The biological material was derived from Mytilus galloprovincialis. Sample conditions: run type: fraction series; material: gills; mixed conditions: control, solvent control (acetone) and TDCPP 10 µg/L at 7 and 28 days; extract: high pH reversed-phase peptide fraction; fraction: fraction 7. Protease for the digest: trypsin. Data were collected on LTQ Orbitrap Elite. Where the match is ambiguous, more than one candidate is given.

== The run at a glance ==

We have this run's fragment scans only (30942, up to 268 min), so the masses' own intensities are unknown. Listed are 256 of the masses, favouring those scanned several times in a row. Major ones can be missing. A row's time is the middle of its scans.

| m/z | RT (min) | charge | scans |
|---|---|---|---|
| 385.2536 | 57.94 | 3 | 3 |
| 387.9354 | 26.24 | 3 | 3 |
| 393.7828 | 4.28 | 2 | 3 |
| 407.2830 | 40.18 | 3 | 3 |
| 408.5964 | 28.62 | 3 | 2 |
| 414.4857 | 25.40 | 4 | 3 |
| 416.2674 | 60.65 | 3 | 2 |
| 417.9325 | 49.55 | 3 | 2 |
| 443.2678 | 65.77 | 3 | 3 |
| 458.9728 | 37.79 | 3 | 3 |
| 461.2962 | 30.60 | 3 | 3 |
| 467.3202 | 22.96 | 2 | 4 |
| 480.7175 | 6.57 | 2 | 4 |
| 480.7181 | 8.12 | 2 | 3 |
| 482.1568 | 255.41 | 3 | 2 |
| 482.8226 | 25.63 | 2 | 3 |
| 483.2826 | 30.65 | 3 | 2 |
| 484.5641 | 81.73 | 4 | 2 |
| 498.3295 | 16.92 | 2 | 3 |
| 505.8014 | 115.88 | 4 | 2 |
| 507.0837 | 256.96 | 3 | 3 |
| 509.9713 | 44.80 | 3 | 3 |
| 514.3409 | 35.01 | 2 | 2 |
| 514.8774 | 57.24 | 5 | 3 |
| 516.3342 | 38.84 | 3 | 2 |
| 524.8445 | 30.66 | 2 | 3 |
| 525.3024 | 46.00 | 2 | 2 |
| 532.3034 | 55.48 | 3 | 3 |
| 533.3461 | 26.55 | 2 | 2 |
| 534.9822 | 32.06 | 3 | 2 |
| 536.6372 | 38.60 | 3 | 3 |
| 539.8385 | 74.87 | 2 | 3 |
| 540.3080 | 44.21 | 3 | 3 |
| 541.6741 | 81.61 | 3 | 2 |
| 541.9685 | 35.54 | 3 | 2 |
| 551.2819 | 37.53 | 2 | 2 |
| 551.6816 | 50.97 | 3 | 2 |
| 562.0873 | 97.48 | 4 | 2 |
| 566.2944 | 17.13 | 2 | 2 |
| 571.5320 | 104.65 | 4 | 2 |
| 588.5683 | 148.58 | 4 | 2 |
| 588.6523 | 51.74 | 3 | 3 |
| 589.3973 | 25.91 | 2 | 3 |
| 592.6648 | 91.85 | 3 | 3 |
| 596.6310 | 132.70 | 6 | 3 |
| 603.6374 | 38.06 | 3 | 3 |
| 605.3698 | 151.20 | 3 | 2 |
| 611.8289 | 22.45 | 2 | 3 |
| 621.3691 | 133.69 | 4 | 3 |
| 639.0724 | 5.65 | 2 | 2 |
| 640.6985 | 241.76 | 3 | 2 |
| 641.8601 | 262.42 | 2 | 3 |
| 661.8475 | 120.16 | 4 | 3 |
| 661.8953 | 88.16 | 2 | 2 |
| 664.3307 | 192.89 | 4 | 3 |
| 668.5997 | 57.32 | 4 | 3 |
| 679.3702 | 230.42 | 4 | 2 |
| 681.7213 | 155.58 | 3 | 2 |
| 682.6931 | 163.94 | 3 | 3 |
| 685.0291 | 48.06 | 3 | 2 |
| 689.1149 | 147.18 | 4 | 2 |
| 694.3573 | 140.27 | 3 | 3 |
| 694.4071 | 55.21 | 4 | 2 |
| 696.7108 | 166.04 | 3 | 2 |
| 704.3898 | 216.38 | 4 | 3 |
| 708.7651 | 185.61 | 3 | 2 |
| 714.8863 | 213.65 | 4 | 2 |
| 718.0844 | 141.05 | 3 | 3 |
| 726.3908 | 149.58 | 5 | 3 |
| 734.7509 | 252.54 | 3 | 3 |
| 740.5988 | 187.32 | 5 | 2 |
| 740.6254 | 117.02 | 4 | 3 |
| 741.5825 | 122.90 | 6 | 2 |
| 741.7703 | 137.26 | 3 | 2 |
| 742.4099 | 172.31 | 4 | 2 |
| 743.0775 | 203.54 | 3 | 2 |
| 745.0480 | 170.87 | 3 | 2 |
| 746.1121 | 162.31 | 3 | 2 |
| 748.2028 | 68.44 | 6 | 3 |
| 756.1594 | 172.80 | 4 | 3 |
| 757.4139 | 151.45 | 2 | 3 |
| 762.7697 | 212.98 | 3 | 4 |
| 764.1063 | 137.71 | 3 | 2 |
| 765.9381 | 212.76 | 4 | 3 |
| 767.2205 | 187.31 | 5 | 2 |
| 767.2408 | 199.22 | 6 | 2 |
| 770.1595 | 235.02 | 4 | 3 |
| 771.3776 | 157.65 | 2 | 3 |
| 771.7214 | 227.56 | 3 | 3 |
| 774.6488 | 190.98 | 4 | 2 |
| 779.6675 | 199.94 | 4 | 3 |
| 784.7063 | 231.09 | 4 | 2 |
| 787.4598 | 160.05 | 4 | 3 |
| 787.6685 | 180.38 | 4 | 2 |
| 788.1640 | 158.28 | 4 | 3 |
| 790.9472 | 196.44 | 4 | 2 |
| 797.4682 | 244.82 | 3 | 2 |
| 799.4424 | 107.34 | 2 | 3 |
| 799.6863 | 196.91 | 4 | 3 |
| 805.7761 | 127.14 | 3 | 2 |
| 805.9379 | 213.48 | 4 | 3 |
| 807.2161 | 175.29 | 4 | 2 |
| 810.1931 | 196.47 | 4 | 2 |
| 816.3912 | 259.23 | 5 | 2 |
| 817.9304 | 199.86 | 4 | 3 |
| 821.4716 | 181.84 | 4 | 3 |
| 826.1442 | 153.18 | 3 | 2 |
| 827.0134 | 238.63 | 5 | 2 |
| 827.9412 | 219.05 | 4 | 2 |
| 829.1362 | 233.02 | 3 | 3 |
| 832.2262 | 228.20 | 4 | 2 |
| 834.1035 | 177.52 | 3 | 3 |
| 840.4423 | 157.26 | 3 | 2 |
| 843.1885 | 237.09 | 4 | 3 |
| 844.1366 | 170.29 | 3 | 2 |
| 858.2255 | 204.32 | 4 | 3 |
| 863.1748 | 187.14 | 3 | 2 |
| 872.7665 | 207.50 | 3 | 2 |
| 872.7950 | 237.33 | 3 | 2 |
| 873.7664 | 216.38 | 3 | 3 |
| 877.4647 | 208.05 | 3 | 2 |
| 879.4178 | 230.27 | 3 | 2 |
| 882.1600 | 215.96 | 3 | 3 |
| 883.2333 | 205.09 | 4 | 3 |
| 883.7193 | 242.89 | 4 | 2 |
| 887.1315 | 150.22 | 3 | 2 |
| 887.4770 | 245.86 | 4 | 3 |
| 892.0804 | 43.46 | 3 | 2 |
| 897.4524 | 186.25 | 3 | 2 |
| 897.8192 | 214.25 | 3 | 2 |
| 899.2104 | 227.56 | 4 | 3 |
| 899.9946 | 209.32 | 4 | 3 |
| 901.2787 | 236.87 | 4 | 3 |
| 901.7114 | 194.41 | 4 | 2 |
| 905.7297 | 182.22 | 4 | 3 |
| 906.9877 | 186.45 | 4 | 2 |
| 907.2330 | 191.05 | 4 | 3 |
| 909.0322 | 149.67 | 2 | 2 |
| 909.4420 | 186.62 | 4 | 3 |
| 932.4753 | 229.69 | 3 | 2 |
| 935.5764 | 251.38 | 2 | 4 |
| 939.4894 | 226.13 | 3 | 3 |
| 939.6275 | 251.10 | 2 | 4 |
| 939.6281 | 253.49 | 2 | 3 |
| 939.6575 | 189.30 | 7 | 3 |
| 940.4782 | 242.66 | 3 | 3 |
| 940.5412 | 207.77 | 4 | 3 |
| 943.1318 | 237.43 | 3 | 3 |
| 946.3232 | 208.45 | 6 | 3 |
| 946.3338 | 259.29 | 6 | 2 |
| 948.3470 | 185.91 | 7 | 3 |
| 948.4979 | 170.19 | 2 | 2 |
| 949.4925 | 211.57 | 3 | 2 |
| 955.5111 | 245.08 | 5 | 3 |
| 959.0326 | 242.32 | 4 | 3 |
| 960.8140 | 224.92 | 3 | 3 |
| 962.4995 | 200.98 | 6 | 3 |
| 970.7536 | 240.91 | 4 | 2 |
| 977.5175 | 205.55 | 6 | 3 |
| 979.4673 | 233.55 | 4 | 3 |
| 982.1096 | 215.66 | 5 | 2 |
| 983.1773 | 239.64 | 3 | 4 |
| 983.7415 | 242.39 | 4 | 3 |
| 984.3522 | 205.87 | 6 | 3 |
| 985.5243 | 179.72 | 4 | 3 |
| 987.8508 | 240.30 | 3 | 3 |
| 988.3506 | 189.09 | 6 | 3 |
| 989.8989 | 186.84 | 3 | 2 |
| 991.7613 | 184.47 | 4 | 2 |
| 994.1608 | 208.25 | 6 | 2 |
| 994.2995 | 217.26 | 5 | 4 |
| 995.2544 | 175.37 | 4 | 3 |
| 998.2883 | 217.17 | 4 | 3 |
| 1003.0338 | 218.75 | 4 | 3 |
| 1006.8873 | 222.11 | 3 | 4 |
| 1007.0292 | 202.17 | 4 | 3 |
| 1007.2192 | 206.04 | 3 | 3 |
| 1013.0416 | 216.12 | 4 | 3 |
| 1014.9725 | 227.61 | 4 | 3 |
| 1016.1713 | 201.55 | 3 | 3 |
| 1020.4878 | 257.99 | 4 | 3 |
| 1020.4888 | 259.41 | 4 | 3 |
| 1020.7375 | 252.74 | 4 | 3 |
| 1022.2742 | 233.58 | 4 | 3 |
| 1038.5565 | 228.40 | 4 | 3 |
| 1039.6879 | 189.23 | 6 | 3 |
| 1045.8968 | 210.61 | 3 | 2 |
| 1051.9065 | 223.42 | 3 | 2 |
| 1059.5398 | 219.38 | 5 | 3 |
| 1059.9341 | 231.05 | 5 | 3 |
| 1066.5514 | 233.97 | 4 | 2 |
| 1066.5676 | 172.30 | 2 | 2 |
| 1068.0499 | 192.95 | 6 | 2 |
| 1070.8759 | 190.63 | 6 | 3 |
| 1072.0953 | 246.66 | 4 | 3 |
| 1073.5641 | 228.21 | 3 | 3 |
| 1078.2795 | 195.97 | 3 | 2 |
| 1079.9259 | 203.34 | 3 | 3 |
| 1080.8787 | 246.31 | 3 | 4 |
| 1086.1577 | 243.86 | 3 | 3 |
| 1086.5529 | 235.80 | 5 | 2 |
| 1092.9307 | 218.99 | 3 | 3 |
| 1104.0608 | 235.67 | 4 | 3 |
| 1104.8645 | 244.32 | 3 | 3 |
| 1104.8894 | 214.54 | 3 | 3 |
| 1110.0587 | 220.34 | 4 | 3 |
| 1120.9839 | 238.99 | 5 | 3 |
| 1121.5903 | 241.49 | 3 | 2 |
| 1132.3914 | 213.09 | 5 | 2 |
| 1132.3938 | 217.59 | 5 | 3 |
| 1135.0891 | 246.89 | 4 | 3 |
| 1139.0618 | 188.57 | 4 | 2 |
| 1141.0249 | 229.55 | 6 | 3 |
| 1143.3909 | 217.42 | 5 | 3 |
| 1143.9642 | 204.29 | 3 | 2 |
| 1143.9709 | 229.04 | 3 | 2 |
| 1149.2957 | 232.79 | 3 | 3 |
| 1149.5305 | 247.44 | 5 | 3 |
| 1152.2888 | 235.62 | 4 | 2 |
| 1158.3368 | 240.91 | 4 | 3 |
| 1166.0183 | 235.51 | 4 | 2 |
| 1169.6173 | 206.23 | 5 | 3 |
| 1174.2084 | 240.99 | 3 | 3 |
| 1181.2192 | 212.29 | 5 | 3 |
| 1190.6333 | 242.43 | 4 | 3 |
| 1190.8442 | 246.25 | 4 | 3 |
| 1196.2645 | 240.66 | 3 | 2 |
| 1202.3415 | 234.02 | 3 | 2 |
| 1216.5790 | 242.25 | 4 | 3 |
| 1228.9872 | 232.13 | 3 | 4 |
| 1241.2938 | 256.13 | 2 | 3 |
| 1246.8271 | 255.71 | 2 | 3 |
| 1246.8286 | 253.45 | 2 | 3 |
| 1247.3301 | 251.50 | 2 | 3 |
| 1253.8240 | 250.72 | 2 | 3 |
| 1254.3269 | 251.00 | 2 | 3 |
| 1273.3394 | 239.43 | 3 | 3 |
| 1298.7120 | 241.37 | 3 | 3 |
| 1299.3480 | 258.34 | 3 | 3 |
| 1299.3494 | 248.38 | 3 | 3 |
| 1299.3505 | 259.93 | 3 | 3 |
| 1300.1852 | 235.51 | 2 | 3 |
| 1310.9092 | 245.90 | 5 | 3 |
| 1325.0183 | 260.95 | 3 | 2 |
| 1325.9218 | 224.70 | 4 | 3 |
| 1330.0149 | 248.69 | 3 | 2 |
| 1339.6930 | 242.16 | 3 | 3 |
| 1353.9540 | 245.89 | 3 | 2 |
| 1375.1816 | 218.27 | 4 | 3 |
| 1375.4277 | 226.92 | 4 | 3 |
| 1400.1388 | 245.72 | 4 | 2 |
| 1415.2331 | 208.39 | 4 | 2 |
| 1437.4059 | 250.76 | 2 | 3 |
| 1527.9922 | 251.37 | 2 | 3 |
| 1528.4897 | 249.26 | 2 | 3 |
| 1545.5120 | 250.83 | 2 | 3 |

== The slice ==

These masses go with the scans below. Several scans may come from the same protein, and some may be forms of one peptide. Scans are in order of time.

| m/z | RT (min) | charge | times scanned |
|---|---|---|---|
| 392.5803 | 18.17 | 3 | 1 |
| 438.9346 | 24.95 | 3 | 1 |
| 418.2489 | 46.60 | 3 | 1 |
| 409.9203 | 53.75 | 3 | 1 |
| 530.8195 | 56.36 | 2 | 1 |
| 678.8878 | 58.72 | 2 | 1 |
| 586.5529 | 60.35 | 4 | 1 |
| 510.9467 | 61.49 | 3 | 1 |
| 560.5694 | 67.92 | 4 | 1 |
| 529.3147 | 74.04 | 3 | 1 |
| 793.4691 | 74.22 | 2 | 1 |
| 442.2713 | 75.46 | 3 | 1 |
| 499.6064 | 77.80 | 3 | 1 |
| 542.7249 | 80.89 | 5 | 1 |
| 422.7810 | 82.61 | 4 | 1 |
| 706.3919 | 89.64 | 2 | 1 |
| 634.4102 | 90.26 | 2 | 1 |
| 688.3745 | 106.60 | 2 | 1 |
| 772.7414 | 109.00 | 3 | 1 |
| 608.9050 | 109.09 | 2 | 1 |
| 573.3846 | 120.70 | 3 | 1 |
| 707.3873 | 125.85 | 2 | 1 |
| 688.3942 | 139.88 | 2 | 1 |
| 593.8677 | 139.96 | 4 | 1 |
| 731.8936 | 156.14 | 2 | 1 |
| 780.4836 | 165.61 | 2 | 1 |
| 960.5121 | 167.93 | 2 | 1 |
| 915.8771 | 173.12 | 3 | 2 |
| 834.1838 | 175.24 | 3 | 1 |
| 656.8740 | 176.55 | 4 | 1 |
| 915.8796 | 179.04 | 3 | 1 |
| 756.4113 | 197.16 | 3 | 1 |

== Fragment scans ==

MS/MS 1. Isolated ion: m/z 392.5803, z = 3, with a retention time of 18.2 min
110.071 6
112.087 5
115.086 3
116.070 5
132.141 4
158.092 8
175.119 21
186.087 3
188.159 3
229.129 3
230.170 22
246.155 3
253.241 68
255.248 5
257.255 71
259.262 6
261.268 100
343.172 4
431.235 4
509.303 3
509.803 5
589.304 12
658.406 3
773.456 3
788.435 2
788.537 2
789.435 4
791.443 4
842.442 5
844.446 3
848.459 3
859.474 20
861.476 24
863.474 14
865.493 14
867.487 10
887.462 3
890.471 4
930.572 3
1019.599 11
Ion assignments: y(1) (175.119); y(2) (246.155); y(4) (431.235); y(6) (589.304); b(5) (930.572); y(1)-NH3 (158.092); y(2)-NH3 (229.129); y(3)-NH3 (343.172); immonium R-NH3 (112.087); tag ion (230.170)
Rank 1: [TMT6plex]-K[TMT6plex]GTANAR, probability 90%
Protein: Ribosomal protein L19 (MGAL_10B048134, A0A8B6C9W6)

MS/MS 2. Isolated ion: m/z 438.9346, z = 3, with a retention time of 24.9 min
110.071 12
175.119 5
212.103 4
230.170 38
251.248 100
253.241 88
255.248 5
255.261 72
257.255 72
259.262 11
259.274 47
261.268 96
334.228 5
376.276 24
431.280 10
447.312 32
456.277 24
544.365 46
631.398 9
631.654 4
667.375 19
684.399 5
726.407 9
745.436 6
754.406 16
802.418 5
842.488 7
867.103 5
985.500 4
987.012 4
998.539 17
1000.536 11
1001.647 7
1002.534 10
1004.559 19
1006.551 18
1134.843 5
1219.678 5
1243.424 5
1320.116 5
Ion assignments: y(1) (376.276); y(2) (447.312); y(3) (544.365); y(4) (631.398); y(5) (745.436); y(6) (842.488); b(4) (684.399); b(2)-NH3 (456.277); b(4)-NH3 (667.375); b(5)-NH3 (754.406); tag ion (230.170)
Rank 1: [TMT6plex]-SRPNSPAK[TMT6plex], probability 99%
Protein: Rootletin (MGAL_10B030738, A0A8B6DTX0)

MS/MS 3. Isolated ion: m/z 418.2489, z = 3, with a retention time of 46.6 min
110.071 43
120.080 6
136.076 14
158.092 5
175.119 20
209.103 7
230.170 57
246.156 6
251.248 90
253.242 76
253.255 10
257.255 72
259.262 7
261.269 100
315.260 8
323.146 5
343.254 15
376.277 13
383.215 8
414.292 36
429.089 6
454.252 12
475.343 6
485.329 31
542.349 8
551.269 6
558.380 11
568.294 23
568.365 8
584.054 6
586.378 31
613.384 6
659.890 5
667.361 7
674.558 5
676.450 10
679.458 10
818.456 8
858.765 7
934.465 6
Ion assignments: y(1) (175.119); y(2) (246.156); y(3) (383.215); y(4) (454.252); y(5) (568.294); y(6) (667.361); b(1) (343.254); b(2) (414.292); b(3) (485.329); b(4) (586.378); y(1)-NH3 (158.092); y(5)-NH3 (551.269); b(4)-H2O (568.365); a(1) (315.260); a(4) (558.380); int(NAH) (323.146); immonium H (110.071); tag ion (230.170)
Rank 1: [TMT6plex]-LAATVNAHAR, probability 99%
Protein: WD repeat-containing protein 54 beta-propeller domain-containing protein (MGAL_10B044631, A0A8B6HAV0)

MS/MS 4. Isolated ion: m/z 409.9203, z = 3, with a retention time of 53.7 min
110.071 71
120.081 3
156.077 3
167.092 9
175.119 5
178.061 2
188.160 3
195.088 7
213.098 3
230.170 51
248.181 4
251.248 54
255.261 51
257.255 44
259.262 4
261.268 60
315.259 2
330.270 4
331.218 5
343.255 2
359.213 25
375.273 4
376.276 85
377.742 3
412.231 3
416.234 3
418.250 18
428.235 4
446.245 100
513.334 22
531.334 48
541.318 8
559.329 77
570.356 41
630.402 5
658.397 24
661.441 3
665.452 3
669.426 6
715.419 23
Ion assignments: y(1) (376.276); y(2) (513.334); y(3) (570.356); y(4) (669.426); b(1) (359.213); b(2) (446.245); b(3) (559.329); b(4) (658.397); b(5) (715.419); b(2)-H2O (428.235); b(3)-H2O (541.318); a(1) (331.218); a(2) (418.250); a(3) (531.334); a(4) (630.402); int(GH-CO) (167.092); int(GH) (195.088); immonium H (110.071); tag ion (230.170)
Rank 1: [TMT6plex]-ESLVGHK[TMT6plex], probability 99%
Protein: WD repeat-containing protein 54 beta-propeller domain-containing protein (MGAL_10B044631, A0A8B6HAV0)

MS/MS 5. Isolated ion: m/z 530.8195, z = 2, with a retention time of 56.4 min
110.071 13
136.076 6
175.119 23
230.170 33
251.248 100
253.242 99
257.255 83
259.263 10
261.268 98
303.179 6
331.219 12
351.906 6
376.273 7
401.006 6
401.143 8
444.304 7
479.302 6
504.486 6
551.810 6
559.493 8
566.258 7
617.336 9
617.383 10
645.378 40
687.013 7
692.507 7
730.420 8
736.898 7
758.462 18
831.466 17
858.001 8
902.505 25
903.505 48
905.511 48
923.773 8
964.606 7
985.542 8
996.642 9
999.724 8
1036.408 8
Ion assignments: y(1) (175.119); y(2) (303.179); y(5) (617.336); y(6) (730.420); b(1) (331.219); b(2) (444.304); b(4) (645.378); b(5) (758.462); a(4) (617.383); tag ion (230.170)
Rank 1: [TMT6plex]-TISNLQR, probability 90%
Protein: Rootletin (MGAL_10B030738, A0A8B6DTX0)

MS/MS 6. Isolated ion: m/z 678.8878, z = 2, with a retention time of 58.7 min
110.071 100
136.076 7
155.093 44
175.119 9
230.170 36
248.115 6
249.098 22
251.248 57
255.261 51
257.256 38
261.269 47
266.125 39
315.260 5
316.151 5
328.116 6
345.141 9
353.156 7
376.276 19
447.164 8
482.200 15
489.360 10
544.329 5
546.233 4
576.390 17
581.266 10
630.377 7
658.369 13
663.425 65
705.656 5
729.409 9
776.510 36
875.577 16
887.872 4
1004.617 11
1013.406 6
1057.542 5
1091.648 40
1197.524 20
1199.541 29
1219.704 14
Ion assignments: y(1) (376.276); y(2) (489.360); y(3) (576.390); y(4) (663.425); y(5) (776.510); y(6) (875.577); y(7) (1004.617); y(8) (1091.648); y(9) (1219.704); b(2) (266.125); b(3) (353.156); b(4) (482.200); b(5) (581.266); b(2)-H2O (248.115); b(2)-NH3 (249.098); int(SEV) (316.151); int(QSE) (345.141); immonium H (110.071); tag ion (230.170)
Rank 1: HQSEVISSLK[TMT6plex], probability 99%
Protein: Rootletin (MGAL_10B030738, A0A8B6DTX0)

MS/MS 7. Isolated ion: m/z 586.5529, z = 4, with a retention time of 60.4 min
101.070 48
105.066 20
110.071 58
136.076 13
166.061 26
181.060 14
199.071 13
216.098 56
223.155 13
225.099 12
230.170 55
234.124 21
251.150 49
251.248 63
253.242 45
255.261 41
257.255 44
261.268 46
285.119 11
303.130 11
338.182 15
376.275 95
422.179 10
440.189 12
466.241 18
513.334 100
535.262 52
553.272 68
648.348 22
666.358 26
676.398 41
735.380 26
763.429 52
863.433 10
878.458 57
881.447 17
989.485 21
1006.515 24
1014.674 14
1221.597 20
Ion assignments: y(1) (376.275); y(2) (513.334); y(3) (676.398); y(4) (763.429); y(5) (878.458); y(6) (1006.515); y(8) (1221.597); b(2) (251.150); b(3) (338.182); b(4) (466.241); b(5) (553.272); b(6) (666.358); b(8) (881.447); y(6)-NH3 (989.485); b(5)-H2O (535.262); b(6)-H2O (648.348); b(7)-H2O (735.380); b(8)-H2O (863.433); a(2) (223.155); int(SQ) (216.098); int(HS) (225.099); int(SQS-H2O) (285.119); int(SQS) (303.130); int(HSQS) (440.189); immonium Q (101.070); immonium H (110.071); immonium Y (136.076); tag ion (230.170)
Rank 1: IHSQSISQLQSQQDSYHK[TMT6plex], probability 99%
Protein: Rootletin (MGAL_10B030738, A0A8B6DTX0)

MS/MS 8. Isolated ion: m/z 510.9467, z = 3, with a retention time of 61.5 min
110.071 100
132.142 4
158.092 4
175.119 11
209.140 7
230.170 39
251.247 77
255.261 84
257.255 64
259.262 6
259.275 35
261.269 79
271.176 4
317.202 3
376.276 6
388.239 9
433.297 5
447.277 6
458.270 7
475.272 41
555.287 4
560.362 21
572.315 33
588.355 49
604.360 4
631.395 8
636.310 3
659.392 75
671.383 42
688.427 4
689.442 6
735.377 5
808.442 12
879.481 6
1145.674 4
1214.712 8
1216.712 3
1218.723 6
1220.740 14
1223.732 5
Ion assignments: y(1) (175.119); y(5) (636.310); y(6) (735.377); b(1) (317.202); b(2) (388.239); b(3) (475.272); b(4) (588.355); b(5) (659.392); y(1)-NH3 (158.092); y(2)-NH3 (271.176); y(4)-CH4SO (458.270); y(5)-CH4SO (572.315); y(6)-CH4SO (671.383); y(7)-CH4SO (808.442); y(8)-CH4SO (879.481); a(3) (447.277); a(4) (560.362); a(5) (631.395); immonium H (110.071); tag ion (230.170)
Rank 1: [TMT6plex]-SASLAHVNSM[Oxidation]LR, probability 99%
Protein: Rootletin (MGAL_10B030738, A0A8B6DTX0)

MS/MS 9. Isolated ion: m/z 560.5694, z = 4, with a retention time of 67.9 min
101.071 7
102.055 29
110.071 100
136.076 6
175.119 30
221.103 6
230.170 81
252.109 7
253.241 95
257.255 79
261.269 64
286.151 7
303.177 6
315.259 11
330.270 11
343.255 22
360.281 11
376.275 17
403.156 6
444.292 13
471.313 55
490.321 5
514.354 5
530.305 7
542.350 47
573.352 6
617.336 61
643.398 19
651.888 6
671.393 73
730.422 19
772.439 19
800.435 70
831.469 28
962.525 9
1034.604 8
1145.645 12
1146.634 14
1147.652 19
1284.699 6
Compared with scan 5, the neutral mass is about 1178.62 Da heavier. Shared peaks include that scan's y(1), y(2), y(5) and y(6).
Ion assignments: y(1) (175.119); y(2) (303.177); y(4) (530.305); y(5) (617.336); y(6) (730.422); y(7) (831.469); y(9) 2+ (651.888); b(1) (343.255); b(2) (471.313); b(3) (542.350); b(4) (671.393); b(5) (800.435); y(2)-NH3 (286.151); a(1) (315.259); a(3) (514.354); a(4) (643.398); a(5) (772.439); int(HN) (252.109); int(NK[TMT6plex]T) (573.352); immonium Q (101.071); immonium E (102.055); immonium H (110.071); tag ion (230.170)
Rank 1: [TMT6plex]-IQAEEHNK[TMT6plex]TISNLQR, probability 99%
Protein: Rootletin (MGAL_10B030738, A0A8B6DTX0)

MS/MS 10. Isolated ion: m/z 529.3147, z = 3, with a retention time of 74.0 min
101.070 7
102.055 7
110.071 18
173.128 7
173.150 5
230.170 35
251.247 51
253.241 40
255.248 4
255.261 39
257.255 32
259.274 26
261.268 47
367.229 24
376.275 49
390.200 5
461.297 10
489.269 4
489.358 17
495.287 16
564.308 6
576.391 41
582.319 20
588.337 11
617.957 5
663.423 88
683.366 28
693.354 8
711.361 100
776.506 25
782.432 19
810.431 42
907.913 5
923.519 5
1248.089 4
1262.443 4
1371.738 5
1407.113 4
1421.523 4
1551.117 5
Relative to scan 6, the neutral mass is about 229.16 Da heavier. The peaks in common include that scan's y(1), y(2), y(3), y(4) and y(5). Moved by the same mass: scan 6's b(2) to 495.287, b(3) to 582.319, b(4) to 711.361, b(5) to 810.431.
Ion assignments: y(1) (376.275); y(2) (489.358); y(3) (576.391); y(4) (663.423); y(5) (776.506); b(1) (367.229); b(2) (495.287); b(3) (582.319); b(4) (711.361); b(5) (810.431); b(6) (923.519); b(3)-H2O (564.308); b(4)-H2O (693.354); a(4) (683.366); a(5) (782.432); immonium Q (101.070); immonium E (102.055); immonium H (110.071); tag ion (230.170)
Rank 1: [TMT6plex]-HQSEVISSLK[TMT6plex], probability 99%
Protein: Rootletin (MGAL_10B030738, A0A8B6DTX0)

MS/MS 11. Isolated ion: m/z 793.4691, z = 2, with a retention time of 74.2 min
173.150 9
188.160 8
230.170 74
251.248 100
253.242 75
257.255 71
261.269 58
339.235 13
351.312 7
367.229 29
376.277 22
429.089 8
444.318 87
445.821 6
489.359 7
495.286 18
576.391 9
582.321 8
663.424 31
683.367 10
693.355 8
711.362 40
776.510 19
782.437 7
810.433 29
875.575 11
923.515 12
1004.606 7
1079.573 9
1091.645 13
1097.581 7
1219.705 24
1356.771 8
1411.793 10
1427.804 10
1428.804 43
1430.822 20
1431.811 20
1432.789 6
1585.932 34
The same neutral mass as scan 10, at another charge and at about the same time. The peaks in common include scan 10's b(4), b(5), b(6), y(1), y(2), y(3), y(4) and y(5).
Ion assignments: y(1) (376.277); y(2) (489.359); y(3) (576.391); y(4) (663.424); y(5) (776.510); y(6) (875.575); y(7) (1004.606); y(8) (1091.645); y(9) (1219.705); b(1) (367.229); b(2) (495.286); b(3) (582.321); b(4) (711.362); b(5) (810.433); b(6) (923.515); b(8) (1097.581); b(4)-H2O (693.355); b(8)-H2O (1079.573); a(1) (339.235); a(4) (683.367); a(5) (782.437); prec (1585.932); tag ion (230.170)
Rank 1: [TMT6plex]-HQSEVISSLK[TMT6plex], probability 99%
Protein: Rootletin (MGAL_10B030738, A0A8B6DTX0)

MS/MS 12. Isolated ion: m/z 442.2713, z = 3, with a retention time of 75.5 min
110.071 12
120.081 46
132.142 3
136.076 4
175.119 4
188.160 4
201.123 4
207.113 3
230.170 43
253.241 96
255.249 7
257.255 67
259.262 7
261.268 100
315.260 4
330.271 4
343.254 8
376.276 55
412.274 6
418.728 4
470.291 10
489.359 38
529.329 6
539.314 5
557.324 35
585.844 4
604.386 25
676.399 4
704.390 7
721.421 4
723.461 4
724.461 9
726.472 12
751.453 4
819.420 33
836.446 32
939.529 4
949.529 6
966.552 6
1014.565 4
Ion assignments: y(1) (376.276); y(2) (489.359); y(3) (604.386); y(4) (751.453); y(6) (939.529); b(4) (721.421); b(5) (836.446); b(5) 2+ (418.728); b(6) (949.529); b(2)-NH3 (470.291); b(3)-NH3 (557.324); b(4)-NH3 (704.390); b(5)-NH3 (819.420); immonium F (120.081); tag ion (230.170)
Rank 1: [TMT6plex]-RTSFDLK[TMT6plex], probability 99%
Protein: Rootletin (MGAL_10B030738, A0A8B6DTX0)

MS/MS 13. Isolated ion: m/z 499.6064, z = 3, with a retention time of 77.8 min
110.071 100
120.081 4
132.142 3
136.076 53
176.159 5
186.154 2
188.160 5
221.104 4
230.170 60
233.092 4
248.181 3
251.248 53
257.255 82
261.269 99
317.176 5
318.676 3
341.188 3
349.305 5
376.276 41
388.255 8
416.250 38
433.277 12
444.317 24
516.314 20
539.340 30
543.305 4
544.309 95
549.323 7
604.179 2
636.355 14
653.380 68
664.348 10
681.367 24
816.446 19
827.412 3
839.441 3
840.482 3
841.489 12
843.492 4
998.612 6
Ion assignments: y(1) (376.276); y(2) (539.340); y(3) (653.380); y(4) (816.446); b(1) (416.250); b(2) (544.309); b(3) (681.367); b(3) 2+ (341.188); y(3)-NH3 (636.355); b(4)-NH3 (827.412); a(1) (388.255); a(2) (516.314); immonium H (110.071); immonium Y (136.076); tag ion (230.170)
Rank 1: [TMT6plex]-WQHYNYK[TMT6plex], probability 99%
Protein: phospholipase A2 (AM593_00911, A0A3L5TSU9)

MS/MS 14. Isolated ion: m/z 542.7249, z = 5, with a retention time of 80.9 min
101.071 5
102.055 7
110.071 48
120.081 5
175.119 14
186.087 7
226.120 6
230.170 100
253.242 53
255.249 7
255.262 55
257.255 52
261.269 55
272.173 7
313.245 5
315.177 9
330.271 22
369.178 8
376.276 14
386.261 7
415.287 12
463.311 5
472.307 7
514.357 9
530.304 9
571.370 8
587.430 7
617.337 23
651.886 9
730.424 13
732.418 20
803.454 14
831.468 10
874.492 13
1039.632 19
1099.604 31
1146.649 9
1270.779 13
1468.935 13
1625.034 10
Compared with scan 9, this peptide measures about 470.34 Da heavier. Shared peaks include scan 9's y(1), y(4), y(5), y(6), y(7) and y(9) 2+. Shifted by that mass: scan 9's b(5) to 1270.779 (b(7) here).
Ion assignments: y(1) (175.119); y(4) (530.304); y(5) (617.337); y(6) (730.424); y(7) (831.468); y(9) 2+ (651.886); b(6) 2+ (571.370); b(7) (1270.779); immonium Q (101.071); immonium E (102.055); immonium H (110.071); tag ion (230.170)
Rank 1: [TMT6plex]-LK[TMT6plex]IQAEEHNK[TMT6plex]TISNLQR, probability 99%
Protein: Rootletin (MGAL_10B030738, A0A8B6DTX0)

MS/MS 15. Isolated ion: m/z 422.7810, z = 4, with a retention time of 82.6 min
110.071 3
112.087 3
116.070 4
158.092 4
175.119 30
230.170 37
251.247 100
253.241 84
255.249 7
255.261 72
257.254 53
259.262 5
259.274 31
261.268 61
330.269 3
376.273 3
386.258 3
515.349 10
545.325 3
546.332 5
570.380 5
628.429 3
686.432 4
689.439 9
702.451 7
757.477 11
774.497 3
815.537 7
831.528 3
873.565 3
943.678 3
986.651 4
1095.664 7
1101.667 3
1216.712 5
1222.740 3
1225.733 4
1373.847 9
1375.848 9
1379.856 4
Ion assignments: y(1) (175.119); y(4) (774.497); y(5) (873.565); y(6) (986.651); y(7) (1101.667); b(2) (702.451); b(3) (815.537); y(1)-NH3 (158.092); y(2)-NH3 (515.349); y(3)-NH3 (628.429); y(4)-NH3 (757.477); immonium R-NH3 (112.087); tag ion (230.170)
Rank 1: [TMT6plex]-K[TMT6plex]DIVELK[TMT6plex]R, probability 90%
Protein: Rootletin (MGAL_10B030738, A0A8B6DTX0)

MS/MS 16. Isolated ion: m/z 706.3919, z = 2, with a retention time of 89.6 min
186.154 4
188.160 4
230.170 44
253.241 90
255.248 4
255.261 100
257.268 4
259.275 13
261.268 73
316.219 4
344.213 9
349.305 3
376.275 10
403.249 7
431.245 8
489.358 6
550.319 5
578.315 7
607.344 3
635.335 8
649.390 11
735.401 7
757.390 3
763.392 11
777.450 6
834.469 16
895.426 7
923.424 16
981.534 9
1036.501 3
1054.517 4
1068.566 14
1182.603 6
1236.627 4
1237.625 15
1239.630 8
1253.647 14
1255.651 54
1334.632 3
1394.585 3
Ion assignments: y(1) (376.275); y(2) (489.358); y(3) (649.390); y(4) (777.450); y(5) (834.469); y(6) (981.534); y(7) (1068.566); b(1) (344.213); b(2) (431.245); b(3) (578.315); b(4) (635.335); b(5) (763.392); b(6) (923.424); b(7) (1036.501); a(1) (316.219); a(2) (403.249); a(3) (550.319); a(4) (607.344); a(5) (735.401); a(6) (895.426); tag ion (230.170)
Rank 1: [TMT6plex]-NSFGQC[Carbamidomethyl]LK[TMT6plex], probability 99%
Protein: Lipocalin/cytosolic fatty-acid binding domain-containing protein (MGAL_10B080599, A0A8B6DQX4)

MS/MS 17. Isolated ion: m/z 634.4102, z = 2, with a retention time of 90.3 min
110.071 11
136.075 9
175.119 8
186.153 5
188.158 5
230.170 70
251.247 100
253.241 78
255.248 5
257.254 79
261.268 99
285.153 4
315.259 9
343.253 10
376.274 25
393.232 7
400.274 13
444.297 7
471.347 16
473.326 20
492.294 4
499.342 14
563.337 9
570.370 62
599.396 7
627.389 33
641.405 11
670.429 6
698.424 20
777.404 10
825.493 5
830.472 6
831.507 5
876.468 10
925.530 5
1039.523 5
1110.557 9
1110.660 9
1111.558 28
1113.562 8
Ion assignments: y(1) (376.274); y(2) (473.326); b(1) (343.253); b(2) (400.274); b(3) (499.342); a(1) (315.259); a(3) (471.347); int(GVQ) (285.153); tag ion (230.170)
Rank 1: [TMT6plex]-LGVQAPPK[TMT6plex], probability 98%
Protein: IST1 homolog (MGAL_10B034749, A0A8B6EWB6)

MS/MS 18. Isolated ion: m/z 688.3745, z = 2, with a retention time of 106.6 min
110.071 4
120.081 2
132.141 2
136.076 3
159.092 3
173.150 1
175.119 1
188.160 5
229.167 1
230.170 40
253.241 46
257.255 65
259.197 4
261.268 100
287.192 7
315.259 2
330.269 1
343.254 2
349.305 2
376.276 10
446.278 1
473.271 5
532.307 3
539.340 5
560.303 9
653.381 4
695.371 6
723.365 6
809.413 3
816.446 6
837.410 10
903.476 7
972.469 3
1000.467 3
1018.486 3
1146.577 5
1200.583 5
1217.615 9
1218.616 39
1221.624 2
Ion assignments: y(1) (376.276); y(2) (539.340); y(3) (653.381); y(4) (816.446); y(5) (903.476); b(1) (287.192); b(2) (473.271); b(3) (560.303); b(4) (723.365); b(5) (837.410); b(6) (1000.467); a(1) (259.197); a(3) (532.307); a(4) (695.371); a(5) (809.413); immonium Y (136.076); immonium W (159.092); tag ion (230.170)
Rank 1: [TMT6plex]-GWSYNYK[TMT6plex], probability 99%
Protein: Uncharacterized protein (MGAL_10B009692, A0A8B6ECT0)

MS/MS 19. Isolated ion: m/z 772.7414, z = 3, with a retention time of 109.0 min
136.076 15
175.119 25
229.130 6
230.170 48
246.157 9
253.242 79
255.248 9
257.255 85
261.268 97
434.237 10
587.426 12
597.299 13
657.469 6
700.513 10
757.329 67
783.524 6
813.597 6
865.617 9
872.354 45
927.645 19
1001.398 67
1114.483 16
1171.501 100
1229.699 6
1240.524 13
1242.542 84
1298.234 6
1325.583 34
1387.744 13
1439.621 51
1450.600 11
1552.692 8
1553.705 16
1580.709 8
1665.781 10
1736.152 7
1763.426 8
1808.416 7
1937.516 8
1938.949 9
Ion assignments: y(1) (175.119); y(2) (246.157); y(4) (434.237); y(5) (597.299); y(6) (757.329); y(7) (872.354); y(8) (1001.398); y(9) (1114.483); y(10) (1171.501); y(11) (1242.542); b(1) (587.426); b(2) (700.513); b(3) (813.597); b(4) (927.645); y(2)-NH3 (229.130); y(12)-CH4SO (1325.583); y(13)-CH4SO (1439.621); y(15)-CH4SO (1665.781); immonium Y (136.076); tag ion (230.170)
Rank 1: [TMT6plex]-K[TMT6plex]LLNM[Oxidation]AGIEDC[Carbamidomethyl]YTSAR, probability 99%
Protein: Small ribosomal subunit protein uS5 (MGAL_10B072750, A0A8B6HN22)

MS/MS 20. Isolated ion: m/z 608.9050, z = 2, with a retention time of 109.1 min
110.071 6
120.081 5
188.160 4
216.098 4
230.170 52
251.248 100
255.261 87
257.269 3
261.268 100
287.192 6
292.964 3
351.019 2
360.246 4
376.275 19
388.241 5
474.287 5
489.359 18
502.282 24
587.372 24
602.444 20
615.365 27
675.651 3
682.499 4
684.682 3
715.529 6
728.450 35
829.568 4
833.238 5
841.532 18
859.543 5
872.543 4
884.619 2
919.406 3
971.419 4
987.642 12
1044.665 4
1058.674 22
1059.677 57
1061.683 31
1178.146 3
Ion assignments: y(1) (376.275); y(2) (489.359); y(3) (602.444); y(4) (715.529); y(5) (829.568); b(1) (287.192); b(2) (388.241); b(3) (502.282); b(4) (615.365); b(5) (728.450); b(6) (841.532); a(2) (360.246); a(3) (474.287); a(4) (587.372); tag ion (230.170)
Rank 1: [TMT6plex]-GTNILLK[TMT6plex], probability 70%; else [TMT6plex]-GTNLLLK[TMT6plex], probability 20%
Mass alone cannot separate the I and L versions.
Protein: WD repeat-containing protein 54 beta-propeller domain-containing protein (MGAL_10B044631, A0A8B6HAV0)

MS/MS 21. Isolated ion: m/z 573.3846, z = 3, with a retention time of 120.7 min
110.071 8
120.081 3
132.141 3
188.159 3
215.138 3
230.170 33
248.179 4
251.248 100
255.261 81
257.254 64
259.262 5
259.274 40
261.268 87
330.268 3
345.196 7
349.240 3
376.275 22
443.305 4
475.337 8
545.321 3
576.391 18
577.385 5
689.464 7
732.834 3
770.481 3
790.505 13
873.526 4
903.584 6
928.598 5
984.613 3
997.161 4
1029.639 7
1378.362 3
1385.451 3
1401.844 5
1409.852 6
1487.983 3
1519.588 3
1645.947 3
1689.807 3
Ion assignments: y(1) (376.275); y(2) (475.337); y(3) (576.391); y(4) (689.464); b(1) (345.196); y(6)-H2O 2+ (443.305); tag ion (230.170)
Rank 1: [TMT6plex]-DK[TMT6plex]ILTITVK[TMT6plex], probability 90%
Protein: DnaJ homolog subfamily B member 13 (MGAL_10B056970, A0A8B6DBX9)

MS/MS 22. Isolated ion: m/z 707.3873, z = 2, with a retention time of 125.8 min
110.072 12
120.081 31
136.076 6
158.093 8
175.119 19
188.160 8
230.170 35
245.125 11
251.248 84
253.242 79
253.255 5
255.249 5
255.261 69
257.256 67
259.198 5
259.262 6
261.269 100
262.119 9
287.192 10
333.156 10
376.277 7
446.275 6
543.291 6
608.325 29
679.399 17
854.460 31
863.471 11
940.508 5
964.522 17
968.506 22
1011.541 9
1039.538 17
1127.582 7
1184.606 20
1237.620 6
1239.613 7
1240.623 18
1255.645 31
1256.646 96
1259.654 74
Ion assignments: y(1) (175.119); y(4) (446.275); y(8) (863.471); y(9) (964.522); y(10) (1127.582); b(1) (287.192); b(4) (608.325); b(6) (854.460); b(7) (968.506); b(8) (1039.538); y(1)-NH3 (158.093); y(2)-NH3 (245.125); y(5)-NH3 (543.291); a(1) (259.198); a(7) (940.508); a(8) (1011.541); int(FNA) (333.156); immonium F (120.081); immonium Y (136.076); tag ion (230.170)
Rank 1: [TMT6plex]-GYTGVFNAISR, probability 99%
Protein: Solute carrier family 25 (Mitochondrial oxoglutarate transporter), member 11 (MGAL_10B026919, A0A8B6HFA9)

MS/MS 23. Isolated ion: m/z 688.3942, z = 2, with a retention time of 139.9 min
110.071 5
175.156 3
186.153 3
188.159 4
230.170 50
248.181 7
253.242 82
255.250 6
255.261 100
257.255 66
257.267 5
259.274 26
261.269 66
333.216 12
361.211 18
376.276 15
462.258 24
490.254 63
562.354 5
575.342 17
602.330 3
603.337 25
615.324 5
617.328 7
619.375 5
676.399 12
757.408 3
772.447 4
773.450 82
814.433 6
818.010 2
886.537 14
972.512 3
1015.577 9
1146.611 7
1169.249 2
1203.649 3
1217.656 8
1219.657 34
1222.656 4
Ion assignments: y(1) (376.276); y(2) (562.354); y(3) (619.375); y(4) (676.399); y(5) (773.450); y(6) (886.537); y(7) (1015.577); b(1) (361.211); b(2) (490.254); b(3) (603.337); b(5) (757.408); b(6) (814.433); a(1) (333.216); a(2) (462.258); a(3) (575.342); tag ion (230.170)
Rank 1: [TMT6plex]-MELPGGWK[TMT6plex], probability 99%
Protein: Lipocalin/cytosolic fatty-acid binding domain-containing protein (MGAL_10B080599, A0A8B6DQX4)

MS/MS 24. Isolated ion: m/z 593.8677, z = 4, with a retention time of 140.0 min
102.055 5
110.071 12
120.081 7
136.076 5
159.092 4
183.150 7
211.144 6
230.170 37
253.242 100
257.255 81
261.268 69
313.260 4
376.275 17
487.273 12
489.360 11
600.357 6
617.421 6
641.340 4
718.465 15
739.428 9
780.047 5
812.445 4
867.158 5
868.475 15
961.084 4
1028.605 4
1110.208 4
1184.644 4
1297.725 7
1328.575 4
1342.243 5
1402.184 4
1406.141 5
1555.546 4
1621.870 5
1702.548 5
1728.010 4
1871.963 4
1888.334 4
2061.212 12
Ion assignments: y(1) (376.275); y(2) (489.360); y(3) (617.421); y(4) (718.465); b(3) (487.273); b(4) (600.357); b(9) (1184.644); b(10) (1297.725); b(5)-NH3 (739.428); b(6)-NH3 (868.475); immonium E (102.055); tag ion (230.170)
Rank 1: [TMT6plex]-EGALREVAELK[TMT6plex]TQLK[TMT6plex], probability 99%
Protein: Rootletin (MGAL_10B030738, A0A8B6DTX0)

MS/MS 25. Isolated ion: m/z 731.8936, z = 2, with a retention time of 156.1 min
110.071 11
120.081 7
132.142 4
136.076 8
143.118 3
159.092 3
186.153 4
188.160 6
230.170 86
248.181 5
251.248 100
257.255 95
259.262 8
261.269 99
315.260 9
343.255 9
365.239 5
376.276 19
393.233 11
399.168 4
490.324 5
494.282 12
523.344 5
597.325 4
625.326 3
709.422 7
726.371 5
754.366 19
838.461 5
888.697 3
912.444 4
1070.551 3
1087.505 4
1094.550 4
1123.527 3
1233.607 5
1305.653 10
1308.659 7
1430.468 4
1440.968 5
Ion assignments: y(1) (376.276); y(2) (523.344); y(3) (709.422); y(4) (838.461); y(6) (1070.551); b(1) (393.233); b(2) (494.282); b(3) (625.326); b(4) (754.366); b(6) (1087.505); a(1) (365.239); a(3) (597.325); a(4) (726.371); immonium F (120.081); immonium Y (136.076); immonium W (159.092); tag ion (230.170)
Rank 1: [TMT6plex]-YTMEWFK[TMT6plex], probability 99%
Protein: Ig-like domain-containing protein (MGAL_10B063123, A0A8B6C7W9)

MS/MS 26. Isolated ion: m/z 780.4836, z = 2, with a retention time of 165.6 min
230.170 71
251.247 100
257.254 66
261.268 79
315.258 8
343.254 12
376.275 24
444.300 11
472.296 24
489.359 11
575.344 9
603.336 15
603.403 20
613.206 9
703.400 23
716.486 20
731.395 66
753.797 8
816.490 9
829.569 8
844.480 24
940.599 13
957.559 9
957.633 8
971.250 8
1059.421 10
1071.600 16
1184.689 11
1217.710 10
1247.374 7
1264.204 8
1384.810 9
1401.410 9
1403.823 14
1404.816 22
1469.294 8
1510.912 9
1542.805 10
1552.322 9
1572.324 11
Ion assignments: y(1) (376.275); y(2) (489.359); y(3) (603.403); y(4) (716.486); y(5) (829.569); y(6) (957.633); y(8) (1217.710); b(1) (343.254); b(2) (472.296); b(3) (603.336); b(4) (731.395); b(5) (844.480); b(6) (957.559); b(7) (1071.600); b(8) (1184.689); y(6)-NH3 (940.599); a(1) (315.258); a(2) (444.300); a(3) (575.344); a(4) (703.400); a(5) (816.490); tag ion (230.170)
Rank 1: [TMT6plex]-LEMQIINLK[TMT6plex], probability 99%
Protein: Rootletin (MGAL_10B030738, A0A8B6DTX0)

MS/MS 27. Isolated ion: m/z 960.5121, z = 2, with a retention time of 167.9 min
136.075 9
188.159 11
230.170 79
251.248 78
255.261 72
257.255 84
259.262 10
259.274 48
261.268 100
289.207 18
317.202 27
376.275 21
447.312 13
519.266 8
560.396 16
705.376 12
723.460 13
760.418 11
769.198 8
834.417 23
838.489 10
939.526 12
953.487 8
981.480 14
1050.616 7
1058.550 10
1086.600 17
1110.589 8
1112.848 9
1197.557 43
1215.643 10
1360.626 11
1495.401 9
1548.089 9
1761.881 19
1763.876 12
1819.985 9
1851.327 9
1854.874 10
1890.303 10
Ion assignments: y(1) (376.275); y(2) (447.312); y(3) (560.396); y(4) (723.460); y(5) (838.489); y(6) (939.526); y(7) (1086.600); y(8) (1215.643); b(1) (317.202); b(4) (705.376); b(5) (834.417); b(6) (981.480); b(8) (1197.557); b(9) (1360.626); a(1) (289.207); a(6) (953.487); immonium Y (136.075); tag ion (230.170)
Rank 1: [TMT6plex]-SPYQEFTDYLAK[TMT6plex], probability 99%
Protein: Small ribosomal subunit protein uS5 (MGAL_10B072750, A0A8B6HN22)

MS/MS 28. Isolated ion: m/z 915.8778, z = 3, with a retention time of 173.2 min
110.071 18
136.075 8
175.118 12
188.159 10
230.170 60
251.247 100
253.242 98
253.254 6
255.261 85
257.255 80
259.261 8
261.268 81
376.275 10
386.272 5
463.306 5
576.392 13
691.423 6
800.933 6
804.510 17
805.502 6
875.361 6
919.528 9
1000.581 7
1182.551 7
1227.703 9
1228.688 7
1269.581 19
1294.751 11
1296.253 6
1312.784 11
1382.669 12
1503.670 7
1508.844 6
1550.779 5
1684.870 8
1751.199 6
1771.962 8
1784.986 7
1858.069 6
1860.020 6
Ion assignments: y(1) (376.275); y(2) (463.306); y(3) (576.392); y(4) (691.423); y(5) (804.510); y(6) (919.528); b(1) (386.272); b(6) (1000.581); b(8) (1227.703); tag ion (230.170)
Rank 1: [TMT6plex]-RLEMQIINLK[TMT6plex]EDLDLSK[TMT6plex], probability 90%
Protein: Rootletin (MGAL_10B030738, A0A8B6DTX0)

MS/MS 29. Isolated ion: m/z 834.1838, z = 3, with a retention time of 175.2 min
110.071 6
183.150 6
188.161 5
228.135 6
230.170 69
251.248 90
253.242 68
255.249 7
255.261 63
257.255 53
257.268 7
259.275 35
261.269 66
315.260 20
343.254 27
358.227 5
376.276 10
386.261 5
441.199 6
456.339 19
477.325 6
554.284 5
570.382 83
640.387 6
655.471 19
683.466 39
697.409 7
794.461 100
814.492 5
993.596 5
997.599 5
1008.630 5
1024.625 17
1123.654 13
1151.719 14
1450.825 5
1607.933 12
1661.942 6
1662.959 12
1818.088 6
Ion assignments: y(1) (376.276); y(2) (477.325); y(3) (640.387); y(4) (697.409); y(5) (794.461); y(6) (1151.719); y(10) (1607.933); y(12) (1818.088); b(1) (343.254); b(2) (456.339); b(3) (570.382); b(4) (683.466); b(7) (1008.630); b(8) (1123.654); a(1) (315.260); a(4) (655.471); int(PIN[Deamidated]D) (441.199); int(PIN[Deamidated]DI) (554.284); tag ion (230.170)
Rank 1: [TMT6plex]-ILNIPIN[Deamidated]DIIK[TMT6plex]PGYTK[TMT6plex], probability 98%
Protein: DnaJ homolog subfamily B member 13 (MGAL_10B056970, A0A8B6DBX9)

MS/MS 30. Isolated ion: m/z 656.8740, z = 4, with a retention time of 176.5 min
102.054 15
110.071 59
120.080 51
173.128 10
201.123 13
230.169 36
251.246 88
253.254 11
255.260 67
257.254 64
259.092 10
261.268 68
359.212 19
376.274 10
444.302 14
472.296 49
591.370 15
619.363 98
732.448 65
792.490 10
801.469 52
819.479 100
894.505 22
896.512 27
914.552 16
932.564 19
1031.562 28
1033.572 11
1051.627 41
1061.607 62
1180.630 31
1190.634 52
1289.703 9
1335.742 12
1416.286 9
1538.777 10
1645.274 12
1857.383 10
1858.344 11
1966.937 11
Ion assignments: y(1) (376.274); y(5) (1051.627); y(7) (1335.742); b(1) (359.212); b(2) (472.296); b(3) (619.363); b(4) (732.448); b(5) (819.479); b(6) (932.564); b(7) (1061.607); b(8) (1190.634); b(9) (1289.703); b(5)-H2O (801.469); b(6)-H2O (914.552); a(2) (444.302); a(3) (591.370); int(LS-CO) (173.128); int(LS) (201.123); int(EE) (259.092); immonium E (102.054); immonium H (110.071); immonium F (120.080); tag ion (230.169)
Rank 1: [TMT6plex]-ELFLSLEEVFHGC[Carbamidomethyl]TK[TMT6plex]K[TMT6plex], probability 99%
Protein: DnaJ homolog subfamily B member 13 (MGAL_10B056970, A0A8B6DBX9)

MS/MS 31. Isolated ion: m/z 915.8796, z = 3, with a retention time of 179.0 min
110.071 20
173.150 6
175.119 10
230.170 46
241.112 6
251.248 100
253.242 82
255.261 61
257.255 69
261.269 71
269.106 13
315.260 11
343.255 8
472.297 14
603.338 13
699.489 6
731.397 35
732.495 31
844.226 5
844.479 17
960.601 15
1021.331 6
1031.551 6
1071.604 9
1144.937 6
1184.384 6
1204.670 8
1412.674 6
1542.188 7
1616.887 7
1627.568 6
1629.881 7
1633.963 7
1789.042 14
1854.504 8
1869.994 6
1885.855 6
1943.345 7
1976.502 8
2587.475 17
Compared with scan 26, the neutral mass is about 1185.66 Da heavier. Recurring here: scan 26's b(1), b(2), b(3), b(4), b(5) and b(7). Moved by the same mass: that scan's y(3) to 1789.042 (y(11) here).
Ion assignments: y(1) (175.119); y(4) (732.495); y(6) (960.601); y(8) (1204.670); y(11) (1789.042); b(1) (343.255); b(2) (472.297); b(3) (603.338); b(4) (731.397); b(5) (844.479); b(7) (1071.604); a(1) (315.260); tag ion (230.170)
Rank 1: [TMT6plex]-LEMQIINLK[TMT6plex]EDLDLSK[TMT6plex]R, probability 99%
Protein: Rootletin (MGAL_10B030738, A0A8B6DTX0)

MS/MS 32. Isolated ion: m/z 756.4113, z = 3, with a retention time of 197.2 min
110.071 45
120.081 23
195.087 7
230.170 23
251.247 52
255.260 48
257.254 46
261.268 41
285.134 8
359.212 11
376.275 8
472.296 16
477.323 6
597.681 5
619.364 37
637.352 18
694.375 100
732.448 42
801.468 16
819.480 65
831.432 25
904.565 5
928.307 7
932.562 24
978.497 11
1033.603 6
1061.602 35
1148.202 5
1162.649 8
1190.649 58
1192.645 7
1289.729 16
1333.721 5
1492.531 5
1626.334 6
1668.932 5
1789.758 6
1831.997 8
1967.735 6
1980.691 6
Against scan 30, the neutral mass is about 357.25 Da lighter. Shared peaks include scan 30's b(2), b(3), b(4), b(5), b(6), b(7), b(8) and y(1). Shifted by that mass: that scan's y(5) to 694.375 (y(4) here), y(7) to 978.497 (y(6) here).
Ion assignments: y(1) (376.275); y(2) (477.323); y(3) (637.352); y(4) (694.375); y(5) (831.432); y(6) (978.497); b(1) (359.212); b(2) (472.296); b(3) (619.364); b(4) (732.448); b(5) (819.480); b(6) (932.562); b(7) (1061.602); b(8) (1190.649); b(5)-H2O (801.468); a(6) (904.565); a(8) (1162.649); int(HG) (195.087); int(FH) (285.134); immonium H (110.071); immonium F (120.081); tag ion (230.170)
Rank 1: [TMT6plex]-ELFLSLEEVFHGC[Carbamidomethyl]TK[TMT6plex], probability 99%
Protein: DnaJ homolog subfamily B member 13 (MGAL_10B056970, A0A8B6DBX9)

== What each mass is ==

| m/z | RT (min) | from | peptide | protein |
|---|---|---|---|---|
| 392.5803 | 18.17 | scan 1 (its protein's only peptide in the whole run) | [TMT6plex]-K[TMT6plex]GTANAR | Ribosomal protein L19 (A0A8B6C9W6) (rests on one peptide) |
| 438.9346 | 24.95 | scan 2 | [TMT6plex]-SRPNSPAK[TMT6plex] | Rootletin (A0A8B6DTX0) |
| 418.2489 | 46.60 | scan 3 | [TMT6plex]-LAATVNAHAR | WD repeat-containing protein 54 beta-propeller domain-containing protein (A0A8B6HAV0) |
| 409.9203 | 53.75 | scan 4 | [TMT6plex]-ESLVGHK[TMT6plex] | WD repeat-containing protein 54 beta-propeller domain-containing protein (A0A8B6HAV0) |
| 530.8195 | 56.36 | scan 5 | [TMT6plex]-TISNLQR | Rootletin (A0A8B6DTX0) |
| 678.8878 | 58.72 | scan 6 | HQSEVISSLK[TMT6plex] | Rootletin (A0A8B6DTX0) |
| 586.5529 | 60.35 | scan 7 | IHSQSISQLQSQQDSYHK[TMT6plex] | Rootletin (A0A8B6DTX0) |
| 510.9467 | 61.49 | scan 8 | [TMT6plex]-SASLAHVNSM[Oxidation]LR | Rootletin (A0A8B6DTX0) |
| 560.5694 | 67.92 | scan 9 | [TMT6plex]-IQAEEHNK[TMT6plex]TISNLQR | Rootletin (A0A8B6DTX0) |
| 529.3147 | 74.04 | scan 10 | [TMT6plex]-HQSEVISSLK[TMT6plex] | Rootletin (A0A8B6DTX0) |
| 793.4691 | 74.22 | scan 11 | [TMT6plex]-HQSEVISSLK[TMT6plex] | Rootletin (A0A8B6DTX0) |
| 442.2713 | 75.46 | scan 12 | [TMT6plex]-RTSFDLK[TMT6plex] | Rootletin (A0A8B6DTX0) |
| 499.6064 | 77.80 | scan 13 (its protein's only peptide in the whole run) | [TMT6plex]-WQHYNYK[TMT6plex] | phospholipase A2 (A0A3L5TSU9) (rests on one peptide) |
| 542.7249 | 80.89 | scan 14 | [TMT6plex]-LK[TMT6plex]IQAEEHNK[TMT6plex]TISNLQR | Rootletin (A0A8B6DTX0) |
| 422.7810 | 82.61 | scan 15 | [TMT6plex]-K[TMT6plex]DIVELK[TMT6plex]R | Rootletin (A0A8B6DTX0) |
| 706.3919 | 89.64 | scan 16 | [TMT6plex]-NSFGQC[Carbamidomethyl]LK[TMT6plex] | Lipocalin/cytosolic fatty-acid binding domain-containing protein (A0A8B6DQX4) |
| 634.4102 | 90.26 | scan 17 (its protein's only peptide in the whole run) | [TMT6plex]-LGVQAPPK[TMT6plex] | IST1 homolog (A0A8B6EWB6) (rests on one peptide) |
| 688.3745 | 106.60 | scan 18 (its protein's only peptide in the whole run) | [TMT6plex]-GWSYNYK[TMT6plex] | Uncharacterized protein (A0A8B6ECT0) (rests on one peptide) |
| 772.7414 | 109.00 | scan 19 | [TMT6plex]-K[TMT6plex]LLNM[Oxidation]AGIEDC[Carbamidomethyl]YTSAR | Small ribosomal subunit protein uS5 (A0A8B6HN22) |
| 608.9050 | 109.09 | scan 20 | [TMT6plex]-GTNILLK[TMT6plex] (I or L uncertain) | WD repeat-containing protein 54 beta-propeller domain-containing protein (A0A8B6HAV0) |
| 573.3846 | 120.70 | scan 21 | [TMT6plex]-DK[TMT6plex]ILTITVK[TMT6plex] | DnaJ homolog subfamily B member 13 (A0A8B6DBX9) |
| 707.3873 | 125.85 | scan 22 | [TMT6plex]-GYTGVFNAISR | Solute carrier family 25 (Mitochondrial oxoglutarate transporter), member 11 (A0A8B6HFA9) |
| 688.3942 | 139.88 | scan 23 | [TMT6plex]-MELPGGWK[TMT6plex] | Lipocalin/cytosolic fatty-acid binding domain-containing protein (A0A8B6DQX4) |
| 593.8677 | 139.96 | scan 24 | [TMT6plex]-EGALREVAELK[TMT6plex]TQLK[TMT6plex] | Rootletin (A0A8B6DTX0) |
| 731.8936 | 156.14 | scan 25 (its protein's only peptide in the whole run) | [TMT6plex]-YTMEWFK[TMT6plex] | Ig-like domain-containing protein (A0A8B6C7W9) (rests on one peptide) |
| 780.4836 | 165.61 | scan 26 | [TMT6plex]-LEMQIINLK[TMT6plex] | Rootletin (A0A8B6DTX0) |
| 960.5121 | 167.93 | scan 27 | [TMT6plex]-SPYQEFTDYLAK[TMT6plex] | Small ribosomal subunit protein uS5 (A0A8B6HN22) |
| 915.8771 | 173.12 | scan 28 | [TMT6plex]-RLEMQIINLK[TMT6plex]EDLDLSK[TMT6plex] | Rootletin (A0A8B6DTX0) |
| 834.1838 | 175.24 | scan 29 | [TMT6plex]-ILNIPIN[Deamidated]DIIK[TMT6plex]PGYTK[TMT6plex] | DnaJ homolog subfamily B member 13 (A0A8B6DBX9) |
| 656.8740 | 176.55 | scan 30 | [TMT6plex]-ELFLSLEEVFHGC[Carbamidomethyl]TK[TMT6plex]K[TMT6plex] | DnaJ homolog subfamily B member 13 (A0A8B6DBX9) |
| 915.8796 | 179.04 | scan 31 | [TMT6plex]-LEMQIINLK[TMT6plex]EDLDLSK[TMT6plex]R | Rootletin (A0A8B6DTX0) |
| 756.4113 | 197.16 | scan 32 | [TMT6plex]-ELFLSLEEVFHGC[Carbamidomethyl]TK[TMT6plex] | DnaJ homolog subfamily B member 13 (A0A8B6DBX9) |

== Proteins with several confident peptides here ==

- Scans 2, 5, 6, 7, 8, 9, 10, 11, 12, 14, 15, 24, 26, 28 and 31: 13 peptides of Rootletin (MGAL_10B030738, A0A8B6DTX0). These scans cover residues 218-235, 267-278, 444-460, 604-621, 933-942, 1189-1203, 1235-1242, 1361-1367 and 1506-1513 of its 1630 residues.
- Scans 3, 4 and 20: 3 peptides of WD repeat-containing protein 54 beta-propeller domain-containing protein (MGAL_10B044631, A0A8B6HAV0). These scans cover residues 156-169 and 244-253 of its 331 residues.
- Scans 16 and 23: 2 peptides of Lipocalin/cytosolic fatty-acid binding domain-containing protein (MGAL_10B080599, A0A8B6DQX4). These scans cover residues 75-82 and 99-106 of its 140 residues.
- Scans 19 and 27: 2 peptides of Small ribosomal subunit protein uS5 (MGAL_10B072750, A0A8B6HN22). These scans cover residues 256-271 and 308-319 of its 334 residues.
- Scans 21, 29, 30 and 32: 4 peptides of DnaJ homolog subfamily B member 13 (MGAL_10B056970, A0A8B6DBX9). These scans cover residues 144-159, 178-186 and 257-272 of its 317 residues.